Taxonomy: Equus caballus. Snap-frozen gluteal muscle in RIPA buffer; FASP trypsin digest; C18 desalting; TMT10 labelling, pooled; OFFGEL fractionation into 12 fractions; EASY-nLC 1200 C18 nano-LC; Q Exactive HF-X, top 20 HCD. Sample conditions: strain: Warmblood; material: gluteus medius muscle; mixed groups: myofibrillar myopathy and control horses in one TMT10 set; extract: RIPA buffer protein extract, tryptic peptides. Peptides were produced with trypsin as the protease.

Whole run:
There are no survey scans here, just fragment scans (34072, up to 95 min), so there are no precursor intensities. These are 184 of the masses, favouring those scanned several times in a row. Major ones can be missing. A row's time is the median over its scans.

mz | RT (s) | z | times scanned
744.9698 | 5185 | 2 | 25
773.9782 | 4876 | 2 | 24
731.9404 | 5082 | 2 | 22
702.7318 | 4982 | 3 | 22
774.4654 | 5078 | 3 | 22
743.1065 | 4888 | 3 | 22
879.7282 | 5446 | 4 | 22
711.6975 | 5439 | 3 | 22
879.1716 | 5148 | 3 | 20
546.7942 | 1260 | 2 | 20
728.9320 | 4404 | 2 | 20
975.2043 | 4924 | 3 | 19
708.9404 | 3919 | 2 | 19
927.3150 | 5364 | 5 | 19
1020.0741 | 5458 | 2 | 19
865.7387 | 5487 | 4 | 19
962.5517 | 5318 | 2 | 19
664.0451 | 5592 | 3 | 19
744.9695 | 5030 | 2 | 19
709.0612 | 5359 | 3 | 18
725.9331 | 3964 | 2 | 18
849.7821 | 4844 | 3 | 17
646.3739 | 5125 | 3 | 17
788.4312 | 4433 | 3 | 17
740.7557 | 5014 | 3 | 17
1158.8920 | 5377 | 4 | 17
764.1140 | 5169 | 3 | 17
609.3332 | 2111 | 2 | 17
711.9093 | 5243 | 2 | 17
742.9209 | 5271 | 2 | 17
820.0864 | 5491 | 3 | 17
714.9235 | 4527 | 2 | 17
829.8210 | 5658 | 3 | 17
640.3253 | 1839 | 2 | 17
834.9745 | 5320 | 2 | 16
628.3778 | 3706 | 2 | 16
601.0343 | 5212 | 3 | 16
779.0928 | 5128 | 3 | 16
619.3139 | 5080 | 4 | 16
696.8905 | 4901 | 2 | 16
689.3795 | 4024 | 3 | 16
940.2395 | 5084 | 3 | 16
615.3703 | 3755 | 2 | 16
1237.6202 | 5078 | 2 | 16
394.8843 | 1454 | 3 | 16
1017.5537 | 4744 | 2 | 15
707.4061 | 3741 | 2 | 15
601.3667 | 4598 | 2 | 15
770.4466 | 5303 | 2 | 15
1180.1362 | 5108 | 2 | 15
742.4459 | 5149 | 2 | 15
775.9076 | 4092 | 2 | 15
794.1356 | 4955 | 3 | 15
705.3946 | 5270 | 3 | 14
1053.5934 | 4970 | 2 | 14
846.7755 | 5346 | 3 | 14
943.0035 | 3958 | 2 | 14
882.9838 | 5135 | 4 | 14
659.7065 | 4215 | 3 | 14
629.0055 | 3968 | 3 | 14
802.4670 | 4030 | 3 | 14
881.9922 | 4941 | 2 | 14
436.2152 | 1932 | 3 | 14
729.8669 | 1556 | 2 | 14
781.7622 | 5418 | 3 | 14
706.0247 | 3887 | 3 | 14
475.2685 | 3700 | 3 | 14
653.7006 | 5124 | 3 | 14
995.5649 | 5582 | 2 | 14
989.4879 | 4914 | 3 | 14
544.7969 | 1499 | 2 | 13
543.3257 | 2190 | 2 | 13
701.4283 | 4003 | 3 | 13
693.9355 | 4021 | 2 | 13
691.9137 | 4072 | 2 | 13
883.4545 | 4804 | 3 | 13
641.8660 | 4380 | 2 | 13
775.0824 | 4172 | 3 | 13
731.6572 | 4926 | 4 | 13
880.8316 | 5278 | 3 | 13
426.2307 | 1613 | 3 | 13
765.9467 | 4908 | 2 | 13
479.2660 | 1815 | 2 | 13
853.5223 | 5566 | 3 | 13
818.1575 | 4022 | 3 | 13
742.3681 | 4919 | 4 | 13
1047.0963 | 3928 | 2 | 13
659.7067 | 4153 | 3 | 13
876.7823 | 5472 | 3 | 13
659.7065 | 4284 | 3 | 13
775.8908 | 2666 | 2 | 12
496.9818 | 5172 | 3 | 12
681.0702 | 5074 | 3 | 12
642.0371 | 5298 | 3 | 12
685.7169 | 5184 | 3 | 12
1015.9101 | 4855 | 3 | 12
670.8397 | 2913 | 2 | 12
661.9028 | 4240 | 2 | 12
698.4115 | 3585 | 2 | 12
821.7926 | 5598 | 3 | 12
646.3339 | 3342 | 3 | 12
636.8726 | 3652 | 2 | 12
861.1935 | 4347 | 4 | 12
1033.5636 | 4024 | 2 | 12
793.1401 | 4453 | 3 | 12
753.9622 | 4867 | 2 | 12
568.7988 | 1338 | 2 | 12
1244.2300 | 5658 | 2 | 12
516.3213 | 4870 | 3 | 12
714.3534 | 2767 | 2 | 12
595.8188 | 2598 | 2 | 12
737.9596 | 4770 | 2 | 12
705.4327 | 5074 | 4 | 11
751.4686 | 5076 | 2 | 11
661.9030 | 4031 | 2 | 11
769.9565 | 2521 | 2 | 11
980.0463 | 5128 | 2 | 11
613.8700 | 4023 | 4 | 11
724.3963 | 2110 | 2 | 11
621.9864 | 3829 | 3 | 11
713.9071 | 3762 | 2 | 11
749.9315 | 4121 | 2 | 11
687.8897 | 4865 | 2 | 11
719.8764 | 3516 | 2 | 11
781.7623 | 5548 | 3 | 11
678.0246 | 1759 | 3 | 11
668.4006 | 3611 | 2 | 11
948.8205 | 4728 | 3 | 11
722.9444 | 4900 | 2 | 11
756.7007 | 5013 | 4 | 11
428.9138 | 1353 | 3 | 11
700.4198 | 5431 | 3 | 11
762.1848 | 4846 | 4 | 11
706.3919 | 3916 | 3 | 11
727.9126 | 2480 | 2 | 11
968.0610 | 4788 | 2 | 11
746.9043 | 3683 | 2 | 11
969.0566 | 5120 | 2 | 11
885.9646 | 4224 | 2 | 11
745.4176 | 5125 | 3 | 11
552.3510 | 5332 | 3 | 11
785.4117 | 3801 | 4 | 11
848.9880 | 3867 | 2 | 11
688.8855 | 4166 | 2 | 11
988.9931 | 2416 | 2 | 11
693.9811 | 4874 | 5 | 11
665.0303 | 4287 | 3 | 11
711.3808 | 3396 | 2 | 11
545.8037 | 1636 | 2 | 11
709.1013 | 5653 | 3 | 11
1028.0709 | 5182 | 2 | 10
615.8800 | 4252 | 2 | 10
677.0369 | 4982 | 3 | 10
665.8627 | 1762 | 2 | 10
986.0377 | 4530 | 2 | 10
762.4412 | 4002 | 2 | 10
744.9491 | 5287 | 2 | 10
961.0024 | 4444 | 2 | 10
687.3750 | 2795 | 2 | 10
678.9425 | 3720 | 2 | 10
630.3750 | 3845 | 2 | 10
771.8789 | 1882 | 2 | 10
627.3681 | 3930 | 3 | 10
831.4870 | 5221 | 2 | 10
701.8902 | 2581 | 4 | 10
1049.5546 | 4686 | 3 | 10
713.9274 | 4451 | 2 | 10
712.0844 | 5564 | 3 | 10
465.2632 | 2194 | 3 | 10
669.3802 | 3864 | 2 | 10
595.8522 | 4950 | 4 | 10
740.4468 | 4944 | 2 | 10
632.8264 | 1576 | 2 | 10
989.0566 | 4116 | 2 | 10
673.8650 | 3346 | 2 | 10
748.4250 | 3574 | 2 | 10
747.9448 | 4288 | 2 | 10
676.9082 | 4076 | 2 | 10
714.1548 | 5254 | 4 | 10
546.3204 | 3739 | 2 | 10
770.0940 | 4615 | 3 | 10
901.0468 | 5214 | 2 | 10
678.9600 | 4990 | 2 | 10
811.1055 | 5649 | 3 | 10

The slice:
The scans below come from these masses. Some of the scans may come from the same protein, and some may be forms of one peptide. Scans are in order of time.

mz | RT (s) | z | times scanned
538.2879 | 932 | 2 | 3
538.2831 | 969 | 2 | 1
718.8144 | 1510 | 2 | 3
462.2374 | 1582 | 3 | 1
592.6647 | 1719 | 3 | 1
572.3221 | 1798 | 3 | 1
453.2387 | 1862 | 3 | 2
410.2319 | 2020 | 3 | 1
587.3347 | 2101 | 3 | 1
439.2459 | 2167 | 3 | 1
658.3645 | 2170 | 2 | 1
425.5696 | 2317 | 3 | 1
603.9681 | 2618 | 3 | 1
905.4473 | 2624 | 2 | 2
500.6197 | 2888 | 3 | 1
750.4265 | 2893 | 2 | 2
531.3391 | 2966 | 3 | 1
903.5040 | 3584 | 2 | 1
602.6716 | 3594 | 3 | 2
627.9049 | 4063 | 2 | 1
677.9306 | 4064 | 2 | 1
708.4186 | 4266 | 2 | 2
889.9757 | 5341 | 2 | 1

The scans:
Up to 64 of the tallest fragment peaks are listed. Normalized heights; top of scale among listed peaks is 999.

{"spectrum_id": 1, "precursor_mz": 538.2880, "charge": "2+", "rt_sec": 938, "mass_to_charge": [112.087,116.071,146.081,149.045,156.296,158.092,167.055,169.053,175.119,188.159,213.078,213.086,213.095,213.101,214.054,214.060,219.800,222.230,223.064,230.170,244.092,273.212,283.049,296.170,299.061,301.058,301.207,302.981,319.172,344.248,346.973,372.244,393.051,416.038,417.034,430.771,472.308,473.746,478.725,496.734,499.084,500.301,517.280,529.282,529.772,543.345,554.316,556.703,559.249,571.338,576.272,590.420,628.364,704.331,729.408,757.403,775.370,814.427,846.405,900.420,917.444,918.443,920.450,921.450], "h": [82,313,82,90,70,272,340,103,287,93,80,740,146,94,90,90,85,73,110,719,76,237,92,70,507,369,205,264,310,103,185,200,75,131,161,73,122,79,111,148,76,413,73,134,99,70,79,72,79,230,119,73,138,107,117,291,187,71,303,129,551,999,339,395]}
Candidates:
* (tmt)-AAQAGEGSR | 99%
Source protein: Heat shock protein beta-2 (HSPB2, A0A9L0R5U7)
Peak labels: 112.087 = immonium R-NH3, 158.092 = y1-NH3, 175.119 = y1, 230.170 = cleaved tag, 244.092 = internal GEG, 273.212 = a1, 301.207 = b1, 319.172 = y3, 344.248 = a2, 372.244 = b2, 472.308 = a3, 500.301 = b3, 529.282 = p-H2O²⁺, 529.772 = p-NH3²⁺, 543.345 = a4, 554.316 = b4-NH3, 559.249 = y6-NH3, 571.338 = b4, 576.272 = y6, 628.364 = b5, 704.331 = y7, 729.408 = a6, 757.403 = b6, 775.370 = y8, 814.427 = b7

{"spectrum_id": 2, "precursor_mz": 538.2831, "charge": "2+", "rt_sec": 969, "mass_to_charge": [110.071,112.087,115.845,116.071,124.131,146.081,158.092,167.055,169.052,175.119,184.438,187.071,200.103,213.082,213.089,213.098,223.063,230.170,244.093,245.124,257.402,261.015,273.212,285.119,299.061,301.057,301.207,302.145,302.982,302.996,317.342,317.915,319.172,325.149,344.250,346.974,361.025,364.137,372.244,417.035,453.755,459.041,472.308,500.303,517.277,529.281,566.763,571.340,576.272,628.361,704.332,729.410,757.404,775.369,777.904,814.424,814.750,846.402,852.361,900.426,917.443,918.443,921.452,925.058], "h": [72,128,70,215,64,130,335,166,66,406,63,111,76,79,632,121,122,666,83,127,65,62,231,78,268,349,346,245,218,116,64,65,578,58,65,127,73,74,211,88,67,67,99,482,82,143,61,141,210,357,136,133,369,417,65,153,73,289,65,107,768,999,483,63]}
Same precursor as scan 1. The peaks in common include scan 1's b5, b6, b7, y1, y3, y6, y7 and y8.
Candidates:
* (tmt)-AAQAGEGSR | 99%
Source protein: Heat shock protein beta-2 (HSPB2, A0A9L0R5U7)
Peak labels: 112.087 = immonium R-NH3, 158.092 = y1-NH3, 175.119 = y1, 230.170 = cleaved tag, 244.093 = internal GEG, 245.124 = y2-NH3, 273.212 = a1, 301.207 = b1, 302.145 = y3-NH3, 319.172 = y3, 344.250 = a2, 372.244 = b2, 472.308 = a3, 500.303 = b3, 529.281 = p-H2O²⁺, 571.340 = b4, 576.272 = y6, 628.361 = b5, 704.332 = y7, 729.410 = a6, 757.404 = b6, 775.369 = y8, 814.424 = b7

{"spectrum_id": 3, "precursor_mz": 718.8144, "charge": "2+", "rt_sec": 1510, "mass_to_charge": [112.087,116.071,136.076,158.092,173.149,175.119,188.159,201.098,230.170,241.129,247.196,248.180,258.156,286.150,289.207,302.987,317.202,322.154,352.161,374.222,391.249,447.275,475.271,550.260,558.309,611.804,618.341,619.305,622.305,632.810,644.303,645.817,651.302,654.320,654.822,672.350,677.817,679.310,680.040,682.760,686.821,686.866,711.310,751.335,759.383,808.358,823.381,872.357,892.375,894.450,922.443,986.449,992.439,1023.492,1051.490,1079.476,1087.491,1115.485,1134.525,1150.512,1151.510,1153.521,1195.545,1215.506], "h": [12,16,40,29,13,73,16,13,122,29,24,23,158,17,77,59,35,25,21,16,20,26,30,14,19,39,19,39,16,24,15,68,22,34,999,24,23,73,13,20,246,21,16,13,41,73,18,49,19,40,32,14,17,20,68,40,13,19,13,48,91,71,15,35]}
Candidates:
* (tmt)-SGTM(ox)NSYEM(ox)R | 90%
Source protein: Calpain-2 catalytic subunit (CAPN2, F6PGW8)
Peak labels: 112.087 = immonium R-NH3, 136.076 = immonium Y, 158.092 = y1-NH3, 175.119 = y1, 230.170 = cleaved tag, 258.156 = y2-CH4SO, 289.207 = a1, 317.202 = b1, 322.154 = y2, 374.222 = b2, 447.275 = a3, 475.271 = b3, 550.260 = y4-CH4SO, 558.309 = b4-CH4SO, 622.305 = b4, 672.350 = b5-CH4SO, 686.821 = p-CH4SO²⁺, 751.335 = y6-CH4SO, 759.383 = b6-CH4SO, 823.381 = b6, 922.443 = b7-CH4SO, 986.449 = b7, 1051.490 = b8-CH4SO, 1087.491 = a8, 1115.485 = b8

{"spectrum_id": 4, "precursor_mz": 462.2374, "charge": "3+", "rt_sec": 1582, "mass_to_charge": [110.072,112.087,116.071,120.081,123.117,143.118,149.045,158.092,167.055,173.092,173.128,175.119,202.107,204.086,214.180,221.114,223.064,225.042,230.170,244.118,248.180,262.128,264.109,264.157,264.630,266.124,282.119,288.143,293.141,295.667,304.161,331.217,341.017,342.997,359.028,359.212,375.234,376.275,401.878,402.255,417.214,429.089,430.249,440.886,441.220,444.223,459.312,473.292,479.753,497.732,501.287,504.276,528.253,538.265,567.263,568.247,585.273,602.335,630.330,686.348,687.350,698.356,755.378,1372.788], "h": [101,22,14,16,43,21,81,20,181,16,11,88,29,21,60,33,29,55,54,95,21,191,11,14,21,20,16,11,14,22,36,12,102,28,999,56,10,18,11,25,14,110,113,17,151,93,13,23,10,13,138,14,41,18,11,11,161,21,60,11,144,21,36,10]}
Candidates:
* (tmt)-EAAEGLGSHER | 99%
Source protein: Calpain-2 catalytic subunit (CAPN2, F6PGW8)
Peak labels: 110.072 = immonium H, 112.087 = immonium R-NH3, 158.092 = y1-NH3, 175.119 = y1, 221.114 = y3²⁺, 230.170 = cleaved tag, 264.109 = internal GSH-H2O, 264.630 = y4²⁺, 282.119 = internal GSH, 293.141 = y5²⁺, 304.161 = y2, 331.217 = a1, 359.212 = b1, 402.255 = a2, 430.249 = b2, 441.220 = y3, 473.292 = a3, 501.287 = b3, 528.253 = y4, 567.263 = y5-H2O, 568.247 = y5-NH3, 585.273 = y5, 602.335 = a4, 630.330 = b4, 687.350 = b5, 698.356 = y6, 755.378 = y7

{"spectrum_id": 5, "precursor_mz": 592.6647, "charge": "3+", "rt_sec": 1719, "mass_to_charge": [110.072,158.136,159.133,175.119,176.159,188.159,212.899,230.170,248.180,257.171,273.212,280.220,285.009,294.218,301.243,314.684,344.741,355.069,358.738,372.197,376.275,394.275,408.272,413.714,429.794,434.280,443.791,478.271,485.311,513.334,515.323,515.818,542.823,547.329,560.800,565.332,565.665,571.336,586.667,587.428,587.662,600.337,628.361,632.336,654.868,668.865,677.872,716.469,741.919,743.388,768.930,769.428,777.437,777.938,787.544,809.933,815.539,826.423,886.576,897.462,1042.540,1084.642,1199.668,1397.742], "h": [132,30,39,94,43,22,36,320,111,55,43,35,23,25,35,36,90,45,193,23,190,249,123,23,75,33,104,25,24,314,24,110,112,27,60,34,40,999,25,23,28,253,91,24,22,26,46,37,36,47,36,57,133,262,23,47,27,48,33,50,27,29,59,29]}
Candidates:
* (tmt)-K(tmt)EVAM(ox)DDHK(tmt) | 99%
Source protein: Sodium/potassium-transporting ATPase subunit alpha (ATP1A2, A0A3Q2KVK7)
Peak labels: 110.072 = immonium H, 230.170 = cleaved tag, 257.171 = y2²⁺, 294.218 = b1²⁺, 314.684 = y3²⁺, 358.738 = b2²⁺, 372.197 = y4²⁺, 376.275 = y1, 408.272 = b3²⁺, 443.791 = b4²⁺, 513.334 = y2, 571.336 = p-CH4SO³⁺, 586.667 = p-H2O³⁺, 587.428 = b1, 628.361 = y3, 632.336 = b7²⁺, 716.469 = b2, 743.388 = y4, 787.544 = a3, 815.539 = b3, 826.423 = y5-CH4SO, 886.576 = b4, 897.462 = y6-CH4SO, 1084.642 = b6-CH4SO, 1199.668 = b7-CH4SO

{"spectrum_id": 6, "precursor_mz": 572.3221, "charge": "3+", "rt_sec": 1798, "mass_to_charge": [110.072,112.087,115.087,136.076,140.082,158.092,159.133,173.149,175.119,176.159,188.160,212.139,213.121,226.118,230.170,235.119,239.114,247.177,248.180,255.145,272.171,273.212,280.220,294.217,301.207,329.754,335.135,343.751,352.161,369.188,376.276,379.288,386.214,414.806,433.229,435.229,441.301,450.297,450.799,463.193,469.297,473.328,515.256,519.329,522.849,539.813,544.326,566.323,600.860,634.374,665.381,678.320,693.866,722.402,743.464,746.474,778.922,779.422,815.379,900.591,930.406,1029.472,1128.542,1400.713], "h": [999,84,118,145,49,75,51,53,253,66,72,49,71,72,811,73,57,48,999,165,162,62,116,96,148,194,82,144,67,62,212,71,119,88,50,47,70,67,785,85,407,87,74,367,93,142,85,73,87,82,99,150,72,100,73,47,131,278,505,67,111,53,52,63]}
Candidates:
* (tmt)-K(tmt)VVDHYENPR | 99%
Source protein: Iron-sulfur cluster assembly enzyme ISCU (ISCU, F7E1G5)
Peak labels: 110.072 = immonium H, 112.087 = immonium R-NH3, 136.076 = immonium Y, 158.092 = y1-NH3, 175.119 = y1, 230.170 = cleaved tag, 255.145 = y2-NH3, 272.171 = y2, 294.217 = b1²⁺, 343.751 = b2²⁺, 352.161 = internal VDH, 369.188 = y3-NH3, 386.214 = y3, 450.799 = b4²⁺, 515.256 = y4, 519.329 = b5²⁺, 566.323 = p-H2O³⁺, 600.860 = b6²⁺, 665.381 = b7²⁺, 678.320 = y5, 722.402 = b8²⁺, 815.379 = y6, 900.591 = b4, 930.406 = y7, 1029.472 = y8, 1128.542 = y9

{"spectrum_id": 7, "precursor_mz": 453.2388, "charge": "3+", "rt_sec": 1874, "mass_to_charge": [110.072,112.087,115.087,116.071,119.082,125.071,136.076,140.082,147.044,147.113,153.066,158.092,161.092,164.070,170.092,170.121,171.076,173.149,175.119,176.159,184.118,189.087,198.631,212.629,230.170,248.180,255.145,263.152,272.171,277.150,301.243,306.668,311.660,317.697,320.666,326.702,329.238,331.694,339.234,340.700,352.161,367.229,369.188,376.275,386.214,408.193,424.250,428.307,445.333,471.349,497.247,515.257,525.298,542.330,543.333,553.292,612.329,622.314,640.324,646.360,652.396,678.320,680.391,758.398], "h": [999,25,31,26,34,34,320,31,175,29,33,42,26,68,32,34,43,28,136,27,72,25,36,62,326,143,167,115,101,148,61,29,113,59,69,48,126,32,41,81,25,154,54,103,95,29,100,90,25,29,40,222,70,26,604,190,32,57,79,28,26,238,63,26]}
Compared with scan 6, this peptide measures about 357.25 Da lighter. The peaks in common include that scan's y1, y2, y3, y4 and y5. Shifted by that mass, divided by the ion's charge: that scan's b4 to 543.333 (b3 here), b5²⁺ to 340.700 (b4²⁺ here).
Candidates:
* (tmt)-VVDHYENPR | 99%
Source protein: Iron-sulfur cluster assembly enzyme ISCU (ISCU, F7E1G5)
Peak labels: 110.072 = immonium H, 112.087 = immonium R-NH3, 136.076 = immonium Y, 158.092 = y1-NH3, 175.119 = y1, 230.170 = cleaved tag, 255.145 = y2-NH3, 272.171 = y2, 301.243 = a1, 329.238 = b1, 331.694 = b4-H2O²⁺, 340.700 = b4²⁺, 352.161 = internal VDH, 369.188 = y3-NH3, 386.214 = y3, 408.193 = y6²⁺, 428.307 = b2, 497.247 = y4-H2O, 515.257 = y4, 543.333 = b3, 652.396 = a4, 678.320 = y5, 680.391 = b4

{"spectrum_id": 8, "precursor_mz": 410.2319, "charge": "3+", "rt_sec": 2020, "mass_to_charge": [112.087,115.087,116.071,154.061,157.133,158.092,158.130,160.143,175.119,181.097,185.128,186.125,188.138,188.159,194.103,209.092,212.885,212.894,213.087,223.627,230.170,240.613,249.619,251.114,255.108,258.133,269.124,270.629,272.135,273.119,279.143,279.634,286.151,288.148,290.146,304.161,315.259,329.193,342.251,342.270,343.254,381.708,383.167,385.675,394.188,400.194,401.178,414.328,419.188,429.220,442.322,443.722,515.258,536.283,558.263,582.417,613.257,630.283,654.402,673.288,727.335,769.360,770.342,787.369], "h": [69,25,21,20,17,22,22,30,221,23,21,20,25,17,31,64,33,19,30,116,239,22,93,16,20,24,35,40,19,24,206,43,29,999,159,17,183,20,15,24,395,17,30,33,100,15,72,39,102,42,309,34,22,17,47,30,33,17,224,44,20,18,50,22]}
Candidates:
* (tmt)-LVWEPEAR | 80%
Source protein: Fascin (FSCN2, F6PZ95), if the peptide is right
Peak labels: 112.087 = immonium R-NH3, 158.092 = y1-NH3, 175.119 = y1, 230.170 = cleaved tag, 315.259 = a1, 343.254 = b1, 385.675 = y6-NH3²⁺, 394.188 = y6²⁺, 414.328 = a2, 442.322 = b2, 443.722 = y7²⁺, 769.360 = y6-H2O, 770.342 = y6-NH3, 787.369 = y6

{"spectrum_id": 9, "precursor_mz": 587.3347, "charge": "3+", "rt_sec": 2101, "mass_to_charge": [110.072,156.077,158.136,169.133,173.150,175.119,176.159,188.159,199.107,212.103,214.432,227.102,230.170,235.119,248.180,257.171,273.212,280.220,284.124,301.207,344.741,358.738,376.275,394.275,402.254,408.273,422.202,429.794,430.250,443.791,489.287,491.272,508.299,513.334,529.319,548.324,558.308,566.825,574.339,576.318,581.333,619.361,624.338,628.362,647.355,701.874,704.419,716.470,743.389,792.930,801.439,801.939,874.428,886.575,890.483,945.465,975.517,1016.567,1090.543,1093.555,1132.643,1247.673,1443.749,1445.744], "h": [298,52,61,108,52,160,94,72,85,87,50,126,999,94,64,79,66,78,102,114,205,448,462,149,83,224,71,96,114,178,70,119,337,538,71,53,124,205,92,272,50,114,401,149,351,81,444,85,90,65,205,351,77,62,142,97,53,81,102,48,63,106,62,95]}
Relative to scan 5, the neutral mass is about 15.99 Da lighter. Recurring here: scan 5's b3²⁺, b4, b4²⁺, y1, y2, y2²⁺, y3 and y4. Shifted by that mass, divided by the ion's charge: that scan's b7²⁺ to 624.338.
Candidates:
* (tmt)-K(tmt)EVAMDDHK(tmt) | 99%
Source protein: Sodium/potassium-transporting ATPase subunit alpha (ATP1A2, A0A3Q2KVK7)
Peak labels: 110.072 = immonium H, 230.170 = cleaved tag, 257.171 = y2²⁺, 358.738 = b2²⁺, 376.275 = y1, 408.273 = b3²⁺, 443.791 = b4²⁺, 513.334 = y2, 558.308 = b6-NH3²⁺, 566.825 = b6²⁺, 581.333 = p-H2O³⁺, 624.338 = b7²⁺, 628.362 = y3, 716.470 = b2, 743.389 = y4, 874.428 = y5, 886.575 = b4, 945.465 = y6, 1132.643 = b6, 1247.673 = b7
Probable second peptide in the scan: (tmt)-ATSSAPEGEPVPHVR [z=3] - 175.119 = y1, 402.254 = b2, 489.287 = b3, 508.299 = y4, 576.318 = b4, 647.355 = b5, 704.419 = y6, 890.483 = y8

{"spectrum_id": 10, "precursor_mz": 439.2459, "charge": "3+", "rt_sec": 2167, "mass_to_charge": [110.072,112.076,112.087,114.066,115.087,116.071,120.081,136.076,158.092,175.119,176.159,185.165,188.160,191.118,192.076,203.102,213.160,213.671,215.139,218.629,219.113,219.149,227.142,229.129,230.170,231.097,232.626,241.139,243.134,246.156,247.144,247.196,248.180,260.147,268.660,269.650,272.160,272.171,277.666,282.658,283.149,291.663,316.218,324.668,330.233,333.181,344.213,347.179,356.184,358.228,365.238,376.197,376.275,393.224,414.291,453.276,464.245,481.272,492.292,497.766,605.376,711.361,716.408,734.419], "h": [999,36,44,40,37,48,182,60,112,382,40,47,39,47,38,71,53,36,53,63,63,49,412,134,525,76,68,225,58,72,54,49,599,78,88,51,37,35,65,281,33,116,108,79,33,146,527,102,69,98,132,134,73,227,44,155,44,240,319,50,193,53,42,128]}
Candidates:
* (tmt)-NHTEIVFAR | 99%
Source protein: Sodium/potassium-transporting ATPase subunit alpha (ATP1A2, A0A3Q2KVK7)
Peak labels: 110.072 = immonium H, 112.087 = immonium R-NH3, 120.081 = immonium F, 158.092 = y1-NH3, 175.119 = y1, 185.165 = internal IV-CO, 191.118 = internal FA-CO, 203.102 = internal TE-CO, 213.160 = internal IV, 215.139 = internal EI-CO, 219.113 = internal FA, 219.149 = internal VF-CO, 229.129 = y2-NH3, 230.170 = cleaved tag, 231.097 = internal TE, 232.626 = b2-NH3²⁺, 241.139 = b2²⁺, 243.134 = internal EI, 246.156 = y2, 247.144 = internal VF, 282.658 = b3-H2O²⁺, 283.149 = b3-NH3²⁺, 291.663 = b3²⁺, 316.218 = a1, 344.213 = b1, 347.179 = b4-H2O²⁺, 356.184 = b4²⁺, 376.197 = y3-NH3, 393.224 = y3, 453.276 = a2, 464.245 = b2-NH3, 481.272 = b2, 492.292 = y4, 605.376 = y5, 711.361 = b4, 716.408 = y6-H2O, 734.419 = y6

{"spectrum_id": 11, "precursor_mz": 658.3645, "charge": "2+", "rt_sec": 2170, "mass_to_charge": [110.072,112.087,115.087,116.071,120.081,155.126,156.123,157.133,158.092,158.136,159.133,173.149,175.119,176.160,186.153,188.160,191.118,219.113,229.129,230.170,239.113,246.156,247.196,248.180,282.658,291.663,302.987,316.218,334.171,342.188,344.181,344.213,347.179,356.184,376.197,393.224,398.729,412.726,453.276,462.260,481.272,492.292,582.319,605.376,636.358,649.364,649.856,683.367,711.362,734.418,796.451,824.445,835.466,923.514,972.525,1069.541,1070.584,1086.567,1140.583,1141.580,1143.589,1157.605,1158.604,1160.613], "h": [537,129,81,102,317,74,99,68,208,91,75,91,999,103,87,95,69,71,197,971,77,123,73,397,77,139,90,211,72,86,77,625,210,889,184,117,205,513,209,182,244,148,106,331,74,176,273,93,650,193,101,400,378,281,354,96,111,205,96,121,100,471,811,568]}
The same neutral mass as scan 10, at another charge and at about the same time. Recurring here: scan 10's b4, b4²⁺, y1, y2, y3, y4, y5 and y6.
Candidates:
* (tmt)-NHTEIVFAR | 99%
Source protein: Sodium/potassium-transporting ATPase subunit alpha (ATP1A2, A0A3Q2KVK7)
Peak labels: 110.072 = immonium H, 112.087 = immonium R-NH3, 120.081 = immonium F, 158.092 = y1-NH3, 175.119 = y1, 191.118 = internal FA-CO, 219.113 = internal FA, 229.129 = y2-NH3, 230.170 = cleaved tag, 239.113 = internal HT, 246.156 = y2, 316.218 = a1, 344.181 = internal TEI, 344.213 = b1, 347.179 = b4-H2O²⁺, 356.184 = b4²⁺, 376.197 = y3-NH3, 393.224 = y3, 412.726 = b5²⁺, 453.276 = a2, 462.260 = b6²⁺, 481.272 = b2, 492.292 = y4, 582.319 = b3, 605.376 = y5, 649.364 = p-H2O²⁺, 649.856 = p-NH3²⁺, 683.367 = a4, 711.362 = b4, 734.418 = y6, 796.451 = a5, 824.445 = b5, 835.466 = y7, 923.514 = b6, 972.525 = y8, 1070.584 = b7

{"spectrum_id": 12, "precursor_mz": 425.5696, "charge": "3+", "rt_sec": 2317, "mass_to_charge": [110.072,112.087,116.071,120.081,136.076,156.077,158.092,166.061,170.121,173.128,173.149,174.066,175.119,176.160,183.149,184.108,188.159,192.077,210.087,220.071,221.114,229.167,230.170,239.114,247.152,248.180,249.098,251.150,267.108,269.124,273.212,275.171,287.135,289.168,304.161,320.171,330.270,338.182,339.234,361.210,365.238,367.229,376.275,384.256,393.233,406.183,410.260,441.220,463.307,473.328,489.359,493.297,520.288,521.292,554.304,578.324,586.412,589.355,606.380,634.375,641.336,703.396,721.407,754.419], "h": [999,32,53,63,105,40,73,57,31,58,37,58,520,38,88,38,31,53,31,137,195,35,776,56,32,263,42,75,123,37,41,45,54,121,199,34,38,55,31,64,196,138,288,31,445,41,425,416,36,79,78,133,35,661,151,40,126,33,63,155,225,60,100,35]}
Candidates:
* (tmt)-YQLSIHER | 99%
Source protein: Sodium/potassium-transporting ATPase subunit alpha (ATP1A2, A0A3Q2KVK7)
Peak labels: 110.072 = immonium H, 112.087 = immonium R-NH3, 136.076 = immonium Y, 158.092 = y1-NH3, 175.119 = y1, 221.114 = y3²⁺, 230.170 = cleaved tag, 239.114 = internal HE-CO, 249.098 = internal HE-H2O, 251.150 = internal IH, 267.108 = internal HE, 287.135 = y2-NH3, 304.161 = y2, 320.171 = internal SIH-H2O, 338.182 = internal SIH, 365.238 = a1, 393.233 = b1, 441.220 = y3, 493.297 = a2, 521.292 = b2, 554.304 = y4, 606.380 = a3, 634.375 = b3, 641.336 = y5, 703.396 = b4-H2O, 721.407 = b4, 754.419 = y6

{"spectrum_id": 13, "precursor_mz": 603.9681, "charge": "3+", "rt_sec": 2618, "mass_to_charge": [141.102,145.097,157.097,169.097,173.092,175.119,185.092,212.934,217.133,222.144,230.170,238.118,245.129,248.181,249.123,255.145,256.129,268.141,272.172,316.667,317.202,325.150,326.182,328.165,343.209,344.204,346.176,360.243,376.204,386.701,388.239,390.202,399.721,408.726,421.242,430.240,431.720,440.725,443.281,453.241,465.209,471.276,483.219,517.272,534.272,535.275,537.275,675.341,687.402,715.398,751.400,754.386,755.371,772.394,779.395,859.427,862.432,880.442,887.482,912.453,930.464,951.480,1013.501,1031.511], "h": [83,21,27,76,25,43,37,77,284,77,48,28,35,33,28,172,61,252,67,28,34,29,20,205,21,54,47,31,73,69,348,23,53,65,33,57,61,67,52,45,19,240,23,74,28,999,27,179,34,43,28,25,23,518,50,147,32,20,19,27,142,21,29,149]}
Candidates:
* (tmt)-SAM(ox)PFTASPASSSAPR | 99%
Source protein: PDZ and LIM domain 1 (PDLIM1, A0A9L0S3Z5)
Peak labels: 141.102 = internal PA-CO, 145.097 = internal TA-CO, 157.097 = internal SP-CO, 169.097 = internal PA, 173.092 = internal TA, 175.119 = y1, 185.092 = internal SP, 217.133 = internal PF-CO, 230.170 = cleaved tag, 238.118 = internal ASP-H2O, 245.129 = internal PF, 249.123 = internal FT, 255.145 = y2-NH3, 256.129 = internal ASP, 272.172 = y2, 317.202 = b1, 326.182 = y3-NH3, 328.165 = internal PFT-H2O, 343.209 = y3, 346.176 = internal PFT, 360.243 = a2, 386.701 = y8²⁺, 388.239 = b2, 430.240 = y4, 471.276 = b3-CH4SO, 517.272 = y5, 535.275 = b3, 675.341 = y7, 715.398 = b5-CH4SO, 751.400 = a5, 754.386 = y8-H2O, 755.371 = y8-NH3, 772.394 = y8, 779.395 = b5, 859.427 = y9, 862.432 = b6-H2O, 880.442 = b6, 887.482 = b7-CH4SO, 912.453 = y10-H2O, 930.464 = y10, 951.480 = b7, 1013.501 = y11-H2O, 1031.511 = y11

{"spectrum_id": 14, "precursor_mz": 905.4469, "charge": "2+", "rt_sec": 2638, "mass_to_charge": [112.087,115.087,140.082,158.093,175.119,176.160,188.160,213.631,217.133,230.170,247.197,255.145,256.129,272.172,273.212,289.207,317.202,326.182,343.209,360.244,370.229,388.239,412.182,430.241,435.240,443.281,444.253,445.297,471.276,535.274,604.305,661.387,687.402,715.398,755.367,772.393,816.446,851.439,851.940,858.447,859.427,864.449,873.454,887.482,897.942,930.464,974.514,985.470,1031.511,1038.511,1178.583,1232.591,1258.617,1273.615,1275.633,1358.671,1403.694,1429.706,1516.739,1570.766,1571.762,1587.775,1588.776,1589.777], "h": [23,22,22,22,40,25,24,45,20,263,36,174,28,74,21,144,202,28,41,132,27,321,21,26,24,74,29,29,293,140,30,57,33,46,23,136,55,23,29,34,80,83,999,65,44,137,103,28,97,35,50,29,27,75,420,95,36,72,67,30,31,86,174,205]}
Same neutral mass as scan 13, in a different charge state and at about the same time. Recurring here: scan 13's y1, y2, y3, y4, y8, y9, y10 and y11.
Candidates:
* (tmt)-SAM(ox)PFTASPASSSAPR | 99%
Source protein: PDZ and LIM domain 1 (PDLIM1, A0A9L0S3Z5)
Peak labels: 112.087 = immonium R-NH3, 158.093 = y1-NH3, 175.119 = y1, 230.170 = cleaved tag, 255.145 = y2-NH3, 256.129 = internal ASP, 272.172 = y2, 289.207 = a1, 317.202 = b1, 326.182 = y3-NH3, 343.209 = y3, 360.244 = a2, 370.229 = b2-H2O, 388.239 = b2, 430.241 = y4, 471.276 = b3-CH4SO, 535.274 = b3, 604.305 = y6, 715.398 = b5-CH4SO, 755.367 = y8-NH3, 772.393 = y8, 816.446 = b6-CH4SO, 859.427 = y9, 873.454 = p-CH4SO²⁺, 887.482 = b7-CH4SO, 930.464 = y10, 974.514 = b8-CH4SO, 1031.511 = y11, 1038.511 = b8, 1178.583 = y12, 1275.633 = y13, 1358.671 = y14-CH4SO, 1403.694 = b13-CH4SO, 1429.706 = y15-CH4SO

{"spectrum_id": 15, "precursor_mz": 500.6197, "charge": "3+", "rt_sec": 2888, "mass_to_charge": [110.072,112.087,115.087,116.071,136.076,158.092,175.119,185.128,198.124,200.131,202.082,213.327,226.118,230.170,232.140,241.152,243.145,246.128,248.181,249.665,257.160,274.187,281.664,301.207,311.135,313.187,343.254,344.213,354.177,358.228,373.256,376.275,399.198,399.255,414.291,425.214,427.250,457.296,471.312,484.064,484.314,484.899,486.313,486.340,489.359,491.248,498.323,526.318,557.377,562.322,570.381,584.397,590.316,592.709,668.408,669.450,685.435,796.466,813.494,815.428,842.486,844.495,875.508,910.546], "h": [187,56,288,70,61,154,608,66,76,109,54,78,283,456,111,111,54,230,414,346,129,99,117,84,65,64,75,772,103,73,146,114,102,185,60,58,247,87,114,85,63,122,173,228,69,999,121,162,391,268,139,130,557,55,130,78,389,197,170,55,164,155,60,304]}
Candidates:
* (tmt)-NM(ox)VPQQALVVR | 99%
Source protein: Sodium/potassium-transporting ATPase subunit alpha (ATP1A2, A0A3Q2KVK7)
Peak labels: 112.087 = immonium R-NH3, 158.092 = y1-NH3, 175.119 = y1, 185.128 = internal AL, 198.124 = internal PQ-CO, 226.118 = internal PQ, 230.170 = cleaved tag, 257.160 = y2-NH3, 274.187 = y2, 313.187 = internal QAL, 344.213 = b1, 354.177 = internal PQQ, 373.256 = y3, 425.214 = internal PQQA, 427.250 = b2-CH4SO, 486.340 = y4, 491.248 = b2, 526.318 = b3-CH4SO, 557.377 = y5, 562.322 = a3, 590.316 = b3, 668.408 = y6-NH3, 685.435 = y6, 796.466 = y7-NH3, 813.494 = y7, 815.428 = b5, 910.546 = y8

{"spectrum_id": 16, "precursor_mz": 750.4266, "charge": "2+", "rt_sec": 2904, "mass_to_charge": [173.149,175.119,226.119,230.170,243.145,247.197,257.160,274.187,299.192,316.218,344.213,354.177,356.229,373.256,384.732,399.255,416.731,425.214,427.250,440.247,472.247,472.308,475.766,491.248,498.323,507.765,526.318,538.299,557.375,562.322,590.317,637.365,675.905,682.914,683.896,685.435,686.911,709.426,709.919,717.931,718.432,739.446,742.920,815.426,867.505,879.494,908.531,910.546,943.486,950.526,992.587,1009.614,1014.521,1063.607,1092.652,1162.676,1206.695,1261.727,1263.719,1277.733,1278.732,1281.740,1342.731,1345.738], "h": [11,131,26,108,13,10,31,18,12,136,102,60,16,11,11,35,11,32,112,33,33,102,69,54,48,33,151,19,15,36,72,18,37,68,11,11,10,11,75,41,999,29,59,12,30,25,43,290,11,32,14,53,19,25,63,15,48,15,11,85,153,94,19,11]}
The same neutral mass as scan 15, in a different charge state and at about the same time. Shared peaks include that scan's b3, b5, y1, y2, y3, y5, y6 and y8.
Candidates:
* (tmt)-NM(ox)VPQQALVVR | 99%
Source protein: Sodium/potassium-transporting ATPase subunit alpha (ATP1A2, A0A3Q2KVK7)
Peak labels: 175.119 = y1, 230.170 = cleaved tag, 257.160 = y2-NH3, 274.187 = y2, 316.218 = a1, 344.213 = b1, 354.177 = internal PQQ, 356.229 = y3-NH3, 373.256 = y3, 425.214 = internal PQQA, 427.250 = b2-CH4SO, 491.248 = b2, 526.318 = b3-CH4SO, 538.299 = internal PQQAL, 557.375 = y5, 562.322 = a3, 590.317 = b3, 637.365 = internal PQQALV, 685.435 = y6, 718.432 = p-CH4SO²⁺, 815.426 = b5, 879.494 = b6-CH4SO, 910.546 = y8, 943.486 = b6, 950.526 = b7-CH4SO, 992.587 = y9-NH3, 1009.614 = y9, 1014.521 = b7, 1063.607 = b8-CH4SO, 1092.652 = y10-CH4SO, 1162.676 = b9-CH4SO

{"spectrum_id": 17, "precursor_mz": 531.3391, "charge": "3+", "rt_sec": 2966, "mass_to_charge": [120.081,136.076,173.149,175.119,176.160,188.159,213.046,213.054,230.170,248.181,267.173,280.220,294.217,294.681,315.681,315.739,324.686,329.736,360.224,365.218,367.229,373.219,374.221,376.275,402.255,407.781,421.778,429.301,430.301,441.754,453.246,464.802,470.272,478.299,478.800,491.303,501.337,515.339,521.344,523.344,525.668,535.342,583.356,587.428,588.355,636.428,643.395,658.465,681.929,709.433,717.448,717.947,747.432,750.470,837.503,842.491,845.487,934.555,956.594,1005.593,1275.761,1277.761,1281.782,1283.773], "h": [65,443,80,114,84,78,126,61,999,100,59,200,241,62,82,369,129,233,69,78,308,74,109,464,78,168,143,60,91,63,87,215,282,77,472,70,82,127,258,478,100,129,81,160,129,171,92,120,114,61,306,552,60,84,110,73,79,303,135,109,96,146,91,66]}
Candidates:
* (tmt)-K(tmt)APSNLFK(tmt) | 99%
Source protein: Calpain-2 catalytic subunit (CAPN2, F6PGW8)
Peak labels: 120.081 = immonium F, 230.170 = cleaved tag, 294.217 = b1²⁺, 329.736 = b2²⁺, 367.229 = y4-NH3²⁺, 376.275 = y1, 421.778 = b4²⁺, 478.800 = b5²⁺, 523.344 = y2, 525.668 = p-NH3³⁺, 535.342 = b6²⁺, 587.428 = b1, 636.428 = y3, 658.465 = b2, 750.470 = y4, 837.503 = y5, 934.555 = y6, 956.594 = b5, 1005.593 = y7
Probable second peptide in the scan: (tmt)-TAIQAAGYPDK(tmt) [z=3] - 402.255 = b2, 491.303 = y2, 515.339 = b3, 588.355 = y3, 643.395 = b4, 842.491 = b7

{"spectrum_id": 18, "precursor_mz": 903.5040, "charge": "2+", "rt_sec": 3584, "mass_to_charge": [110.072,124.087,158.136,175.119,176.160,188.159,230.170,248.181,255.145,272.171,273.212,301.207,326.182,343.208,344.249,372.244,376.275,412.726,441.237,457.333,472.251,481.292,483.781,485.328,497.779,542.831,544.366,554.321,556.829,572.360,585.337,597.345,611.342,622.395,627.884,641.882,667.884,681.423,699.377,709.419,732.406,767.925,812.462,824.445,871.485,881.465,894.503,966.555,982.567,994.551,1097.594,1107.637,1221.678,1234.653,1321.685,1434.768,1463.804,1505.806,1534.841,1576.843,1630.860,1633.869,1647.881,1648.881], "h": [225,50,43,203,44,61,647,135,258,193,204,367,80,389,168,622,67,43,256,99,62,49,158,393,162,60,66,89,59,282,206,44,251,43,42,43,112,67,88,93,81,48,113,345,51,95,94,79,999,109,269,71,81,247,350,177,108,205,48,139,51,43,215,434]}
Candidates:
* (tmt)-AALSHDGILNLEAPR | 99%
Source protein: Heat shock protein beta-2 (HSPB2, A0A9L0R5U7)
Peak labels: 110.072 = immonium H, 175.119 = y1, 230.170 = cleaved tag, 255.145 = y2-NH3, 272.171 = y2, 273.212 = a1, 301.207 = b1, 326.182 = y3-NH3, 343.208 = y3, 344.249 = a2, 372.244 = b2, 441.237 = b7²⁺, 457.333 = a3, 472.251 = y4, 485.328 = b3, 497.779 = b8²⁺, 544.366 = a4, 554.321 = b9²⁺, 572.360 = b4, 585.337 = y5, 611.342 = b10²⁺, 667.884 = b11²⁺, 681.423 = a5, 699.377 = y6, 709.419 = b5, 732.406 = b12²⁺, 767.925 = b13²⁺, 812.462 = y7, 824.445 = b6, 881.465 = b7, 894.503 = p-H2O²⁺, 966.555 = a8, 982.567 = y9, 994.551 = b8, 1097.594 = y10, 1107.637 = b9, 1221.678 = b10, 1234.653 = y11, 1321.685 = y12, 1434.768 = y13, 1463.804 = b12, 1505.806 = y14, 1534.841 = b13

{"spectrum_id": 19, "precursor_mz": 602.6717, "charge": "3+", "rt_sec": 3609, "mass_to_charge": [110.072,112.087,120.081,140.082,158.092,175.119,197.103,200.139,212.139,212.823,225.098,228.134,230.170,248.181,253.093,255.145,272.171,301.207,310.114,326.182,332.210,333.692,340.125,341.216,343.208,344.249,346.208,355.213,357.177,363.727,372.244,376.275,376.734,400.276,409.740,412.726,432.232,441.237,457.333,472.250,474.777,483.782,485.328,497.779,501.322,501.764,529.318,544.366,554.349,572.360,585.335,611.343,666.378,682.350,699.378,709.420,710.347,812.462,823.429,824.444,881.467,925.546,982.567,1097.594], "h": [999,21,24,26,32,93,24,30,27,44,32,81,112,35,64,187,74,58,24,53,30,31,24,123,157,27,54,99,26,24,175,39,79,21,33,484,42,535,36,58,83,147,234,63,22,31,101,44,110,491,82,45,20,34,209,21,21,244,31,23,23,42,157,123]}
Same neutral mass as scan 18, at another charge and at about the same time. Shared peaks include that scan's y2, y3, y4, y5, y6, y7, y9 and y10.
Candidates:
* (tmt)-AALSHDGILNLEAPR | 99%
Source protein: Heat shock protein beta-2 (HSPB2, A0A9L0R5U7)
Peak labels: 110.072 = immonium H, 112.087 = immonium R-NH3, 158.092 = y1-NH3, 175.119 = y1, 197.103 = internal SH-CO, 200.139 = internal LN-CO, 225.098 = internal SH, 228.134 = internal LN, 230.170 = cleaved tag, 253.093 = internal HD, 255.145 = y2-NH3, 272.171 = y2, 301.207 = b1, 310.114 = internal HDG, 326.182 = y3-NH3, 340.125 = internal SHD, 341.216 = internal ILN, 343.208 = y3, 344.249 = a2, 346.208 = b5-H2O²⁺, 355.213 = b5²⁺, 357.177 = internal NLE, 372.244 = b2, 412.726 = b6²⁺, 432.232 = b7-H2O²⁺, 441.237 = b7²⁺, 457.333 = a3, 472.250 = y4, 485.328 = b3, 497.779 = b8²⁺, 544.366 = a4, 554.349 = b4-H2O, 572.360 = b4, 585.335 = y5, 611.343 = b10²⁺, 682.350 = y6-NH3, 699.378 = y6, 709.420 = b5, 812.462 = y7, 824.444 = b6, 881.467 = b7, 925.546 = y8, 982.567 = y9, 1097.594 = y10

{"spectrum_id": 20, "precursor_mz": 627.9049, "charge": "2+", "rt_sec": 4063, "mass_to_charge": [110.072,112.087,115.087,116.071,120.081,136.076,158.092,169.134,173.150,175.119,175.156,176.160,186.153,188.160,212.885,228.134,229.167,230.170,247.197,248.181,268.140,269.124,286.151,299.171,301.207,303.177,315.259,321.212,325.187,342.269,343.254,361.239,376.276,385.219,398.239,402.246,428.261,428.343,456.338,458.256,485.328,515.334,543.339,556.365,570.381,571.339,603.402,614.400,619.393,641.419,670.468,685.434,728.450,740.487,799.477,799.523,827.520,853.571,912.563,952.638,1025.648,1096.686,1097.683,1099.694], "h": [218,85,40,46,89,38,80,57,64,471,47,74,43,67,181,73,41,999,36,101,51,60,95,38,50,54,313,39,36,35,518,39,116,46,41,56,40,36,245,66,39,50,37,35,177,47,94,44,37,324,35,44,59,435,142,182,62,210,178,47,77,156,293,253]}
Candidates:
* (tmt)-ILGNLLVAGR | 40%
* (tmt)-ILGNLVLAGR | 30%
Peak labels, assuming the first: 112.087 = immonium R-NH3, 158.092 = y1-NH3, 175.119 = y1, 228.134 = internal VAG, 230.170 = cleaved tag, 286.151 = y3-NH3, 303.177 = y3, 315.259 = a1, 343.254 = b1, 385.219 = y4-NH3, 398.239 = internal LGNL, 402.246 = y4, 428.343 = a2, 456.338 = b2, 515.334 = y5, 619.393 = p-NH3²⁺, 740.487 = b5, 799.477 = y8, 853.571 = b6, 912.563 = y9, 952.638 = b7

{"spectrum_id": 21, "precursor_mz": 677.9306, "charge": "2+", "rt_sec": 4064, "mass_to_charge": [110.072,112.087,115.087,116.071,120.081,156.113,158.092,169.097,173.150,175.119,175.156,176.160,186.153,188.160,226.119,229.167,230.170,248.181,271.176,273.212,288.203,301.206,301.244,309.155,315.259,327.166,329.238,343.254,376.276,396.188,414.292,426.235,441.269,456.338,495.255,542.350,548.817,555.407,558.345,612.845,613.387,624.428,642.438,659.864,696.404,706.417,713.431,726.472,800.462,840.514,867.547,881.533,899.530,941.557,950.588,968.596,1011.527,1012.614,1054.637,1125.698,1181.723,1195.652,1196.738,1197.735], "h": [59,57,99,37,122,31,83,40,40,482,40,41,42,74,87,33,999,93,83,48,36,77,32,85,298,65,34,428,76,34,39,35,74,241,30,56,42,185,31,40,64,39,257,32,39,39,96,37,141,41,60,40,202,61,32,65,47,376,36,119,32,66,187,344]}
Candidates:
* (tmt)-IIVSPQTVLR | 99%
Source protein: Large ribosomal subunit protein bL21m (A0A9L0TPW3)
Peak labels: 112.087 = immonium R-NH3, 158.092 = y1-NH3, 175.119 = y1, 226.119 = internal PQ, 230.170 = cleaved tag, 271.176 = y2-NH3, 288.203 = y2, 309.155 = internal PQT-H2O, 315.259 = a1, 327.166 = internal PQT, 343.254 = b1, 426.235 = internal PQTV, 456.338 = b2, 555.407 = b3, 624.428 = b4-H2O, 642.438 = b4, 696.404 = y6-NH3, 713.431 = y6, 800.462 = y7, 867.547 = b6, 899.530 = y8, 950.588 = b7-H2O, 968.596 = b7, 1012.614 = y9

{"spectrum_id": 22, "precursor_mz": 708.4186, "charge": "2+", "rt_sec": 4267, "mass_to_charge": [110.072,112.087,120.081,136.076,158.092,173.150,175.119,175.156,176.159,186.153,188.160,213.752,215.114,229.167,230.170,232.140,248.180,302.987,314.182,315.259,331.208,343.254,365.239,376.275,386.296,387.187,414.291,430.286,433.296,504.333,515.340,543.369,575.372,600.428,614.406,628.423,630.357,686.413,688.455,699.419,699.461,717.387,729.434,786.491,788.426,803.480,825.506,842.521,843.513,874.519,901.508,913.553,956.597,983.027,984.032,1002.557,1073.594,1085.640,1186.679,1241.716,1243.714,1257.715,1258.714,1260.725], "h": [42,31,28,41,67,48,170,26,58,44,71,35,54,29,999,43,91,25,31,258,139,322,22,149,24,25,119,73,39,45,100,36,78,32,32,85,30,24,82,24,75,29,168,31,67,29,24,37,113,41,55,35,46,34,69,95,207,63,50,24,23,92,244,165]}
Candidates:
* (tmt)-IATLASGLEVGR | 99%
Source protein: Sodium/potassium-transporting ATPase subunit alpha (ATP1A2, A0A3Q2KVK7)
Peak labels: 112.087 = immonium R-NH3, 158.092 = y1-NH3, 175.119 = y1, 215.114 = y2-NH3, 230.170 = cleaved tag, 232.140 = y2, 314.182 = y3-NH3, 315.259 = a1, 331.208 = y3, 343.254 = b1, 386.296 = a2, 387.187 = internal SGLE, 414.291 = b2, 515.340 = b3, 600.428 = a4, 628.423 = b4, 630.357 = y6, 699.419 = p-H2O²⁺, 699.461 = b5, 717.387 = y7, 786.491 = b6, 788.426 = y8, 825.506 = b7-H2O, 843.513 = b7, 901.508 = y9, 956.597 = b8, 1002.557 = y10, 1073.594 = y11, 1085.640 = b9
Probable second peptide in the scan: (tmt)-ISLADIAQK(tmt) [z=2] - 376.275 = y1, 430.286 = b2, 504.333 = y2, 543.369 = b3, 575.372 = y3, 614.406 = b4, 688.455 = y4, 729.434 = b5, 803.480 = y5, 842.521 = b6, 874.519 = y6, 913.553 = b7

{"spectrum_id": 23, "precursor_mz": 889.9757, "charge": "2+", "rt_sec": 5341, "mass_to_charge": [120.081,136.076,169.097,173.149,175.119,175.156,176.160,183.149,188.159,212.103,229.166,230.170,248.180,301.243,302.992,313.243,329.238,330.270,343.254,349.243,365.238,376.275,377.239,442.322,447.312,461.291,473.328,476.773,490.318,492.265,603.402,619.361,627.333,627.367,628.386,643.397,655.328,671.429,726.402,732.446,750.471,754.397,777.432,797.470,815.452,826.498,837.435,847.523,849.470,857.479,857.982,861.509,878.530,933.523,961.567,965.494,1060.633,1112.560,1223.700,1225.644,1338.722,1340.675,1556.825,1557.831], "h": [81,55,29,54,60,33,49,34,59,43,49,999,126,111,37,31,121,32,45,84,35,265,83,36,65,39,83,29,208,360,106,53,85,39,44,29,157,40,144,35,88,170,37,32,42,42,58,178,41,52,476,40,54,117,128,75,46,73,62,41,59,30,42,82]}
Candidates:
* (tmt)-FDYVM(ox)QFLNK(tmt) | 99%
Source protein: glutaminase (GLS, A0A9L0SIH8)
Peak labels: 120.081 = immonium F, 136.076 = immonium Y, 230.170 = cleaved tag, 349.243 = a1, 376.275 = y1, 377.239 = b1, 490.318 = y2, 492.265 = b2, 603.402 = y3, 627.333 = a3, 655.328 = b3, 726.402 = a4, 750.471 = y4, 754.397 = b4, 837.435 = b5-CH4SO, 857.982 = p-CH4SO²⁺, 861.509 = y5-NH3, 878.530 = y5, 961.567 = y6-CH4SO, 965.494 = b6-CH4SO, 1060.633 = y7-CH4SO, 1112.560 = b7-CH4SO, 1223.700 = y8-CH4SO, 1225.644 = b8-CH4SO, 1338.722 = y9-CH4SO

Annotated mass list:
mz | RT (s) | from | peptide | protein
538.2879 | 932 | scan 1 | (tmt)-AAQAGEGSR | HSPB2
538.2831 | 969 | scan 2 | (tmt)-AAQAGEGSR | HSPB2
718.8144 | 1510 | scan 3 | (tmt)-SGTM(ox)NSYEM(ox)R | CAPN2
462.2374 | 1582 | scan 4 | (tmt)-EAAEGLGSHER | CAPN2
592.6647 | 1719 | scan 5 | (tmt)-K(tmt)EVAM(ox)DDHK(tmt) | ATP1A2
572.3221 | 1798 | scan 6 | (tmt)-K(tmt)VVDHYENPR | ISCU
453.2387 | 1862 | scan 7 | (tmt)-VVDHYENPR | ISCU
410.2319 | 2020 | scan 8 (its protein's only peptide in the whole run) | (tmt)-LVWEPEAR (uncertain) | FSCN2, if the peptide is right (rests on one peptide)
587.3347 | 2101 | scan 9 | (tmt)-K(tmt)EVAMDDHK(tmt) | ATP1A2
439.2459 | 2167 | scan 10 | (tmt)-NHTEIVFAR | ATP1A2
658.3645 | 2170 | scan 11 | (tmt)-NHTEIVFAR | ATP1A2
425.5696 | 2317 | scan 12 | (tmt)-YQLSIHER | ATP1A2
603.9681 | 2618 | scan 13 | (tmt)-SAM(ox)PFTASPASSSAPR | PDLIM1
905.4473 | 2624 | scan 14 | (tmt)-SAM(ox)PFTASPASSSAPR | PDLIM1
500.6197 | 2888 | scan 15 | (tmt)-NM(ox)VPQQALVVR | ATP1A2
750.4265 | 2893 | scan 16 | (tmt)-NM(ox)VPQQALVVR | ATP1A2
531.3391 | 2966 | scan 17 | (tmt)-K(tmt)APSNLFK(tmt) | CAPN2
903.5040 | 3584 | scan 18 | (tmt)-AALSHDGILNLEAPR | HSPB2
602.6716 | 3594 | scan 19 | (tmt)-AALSHDGILNLEAPR | HSPB2
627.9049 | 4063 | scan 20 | (tmt)-ILGNLLVAGR (only a guess) | -
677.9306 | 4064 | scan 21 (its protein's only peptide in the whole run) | (tmt)-IIVSPQTVLR | Large ribosomal subunit protein bL21m (A0A9L0TPW3) (rests on one peptide)
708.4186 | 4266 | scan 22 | (tmt)-IATLASGLEVGR | ATP1A2
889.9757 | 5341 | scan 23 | (tmt)-FDYVM(ox)QFLNK(tmt) | GLS

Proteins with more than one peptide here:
- Scans 1, 2, 18 and 19: 2 peptides of Heat shock protein beta-2 (HSPB2, A0A9L0R5U7). These scans cover residues 100-108 and 181-195 of its 229 residues.
- Scans 3, 4 and 17: 3 peptides of Calpain-2 catalytic subunit (CAPN2, F6PGW8). These scans cover residues 13-23, 219-226 and 619-628 of its 722 residues.
- Scans 5, 9, 10, 11, 12, 15, 16 and 22: 5 peptides of Sodium/potassium-transporting ATPase subunit alpha (ATP1A2, A0A3Q2KVK7). These scans cover residues 35-43, 161-171, 268-279, 486-493 and 681-689 of its 1020 residues.
- Scans 6 and 7: 2 peptides of Iron-sulfur cluster assembly enzyme ISCU (ISCU, F7E1G5). These scans cover residues 38-47 of its 197 residues.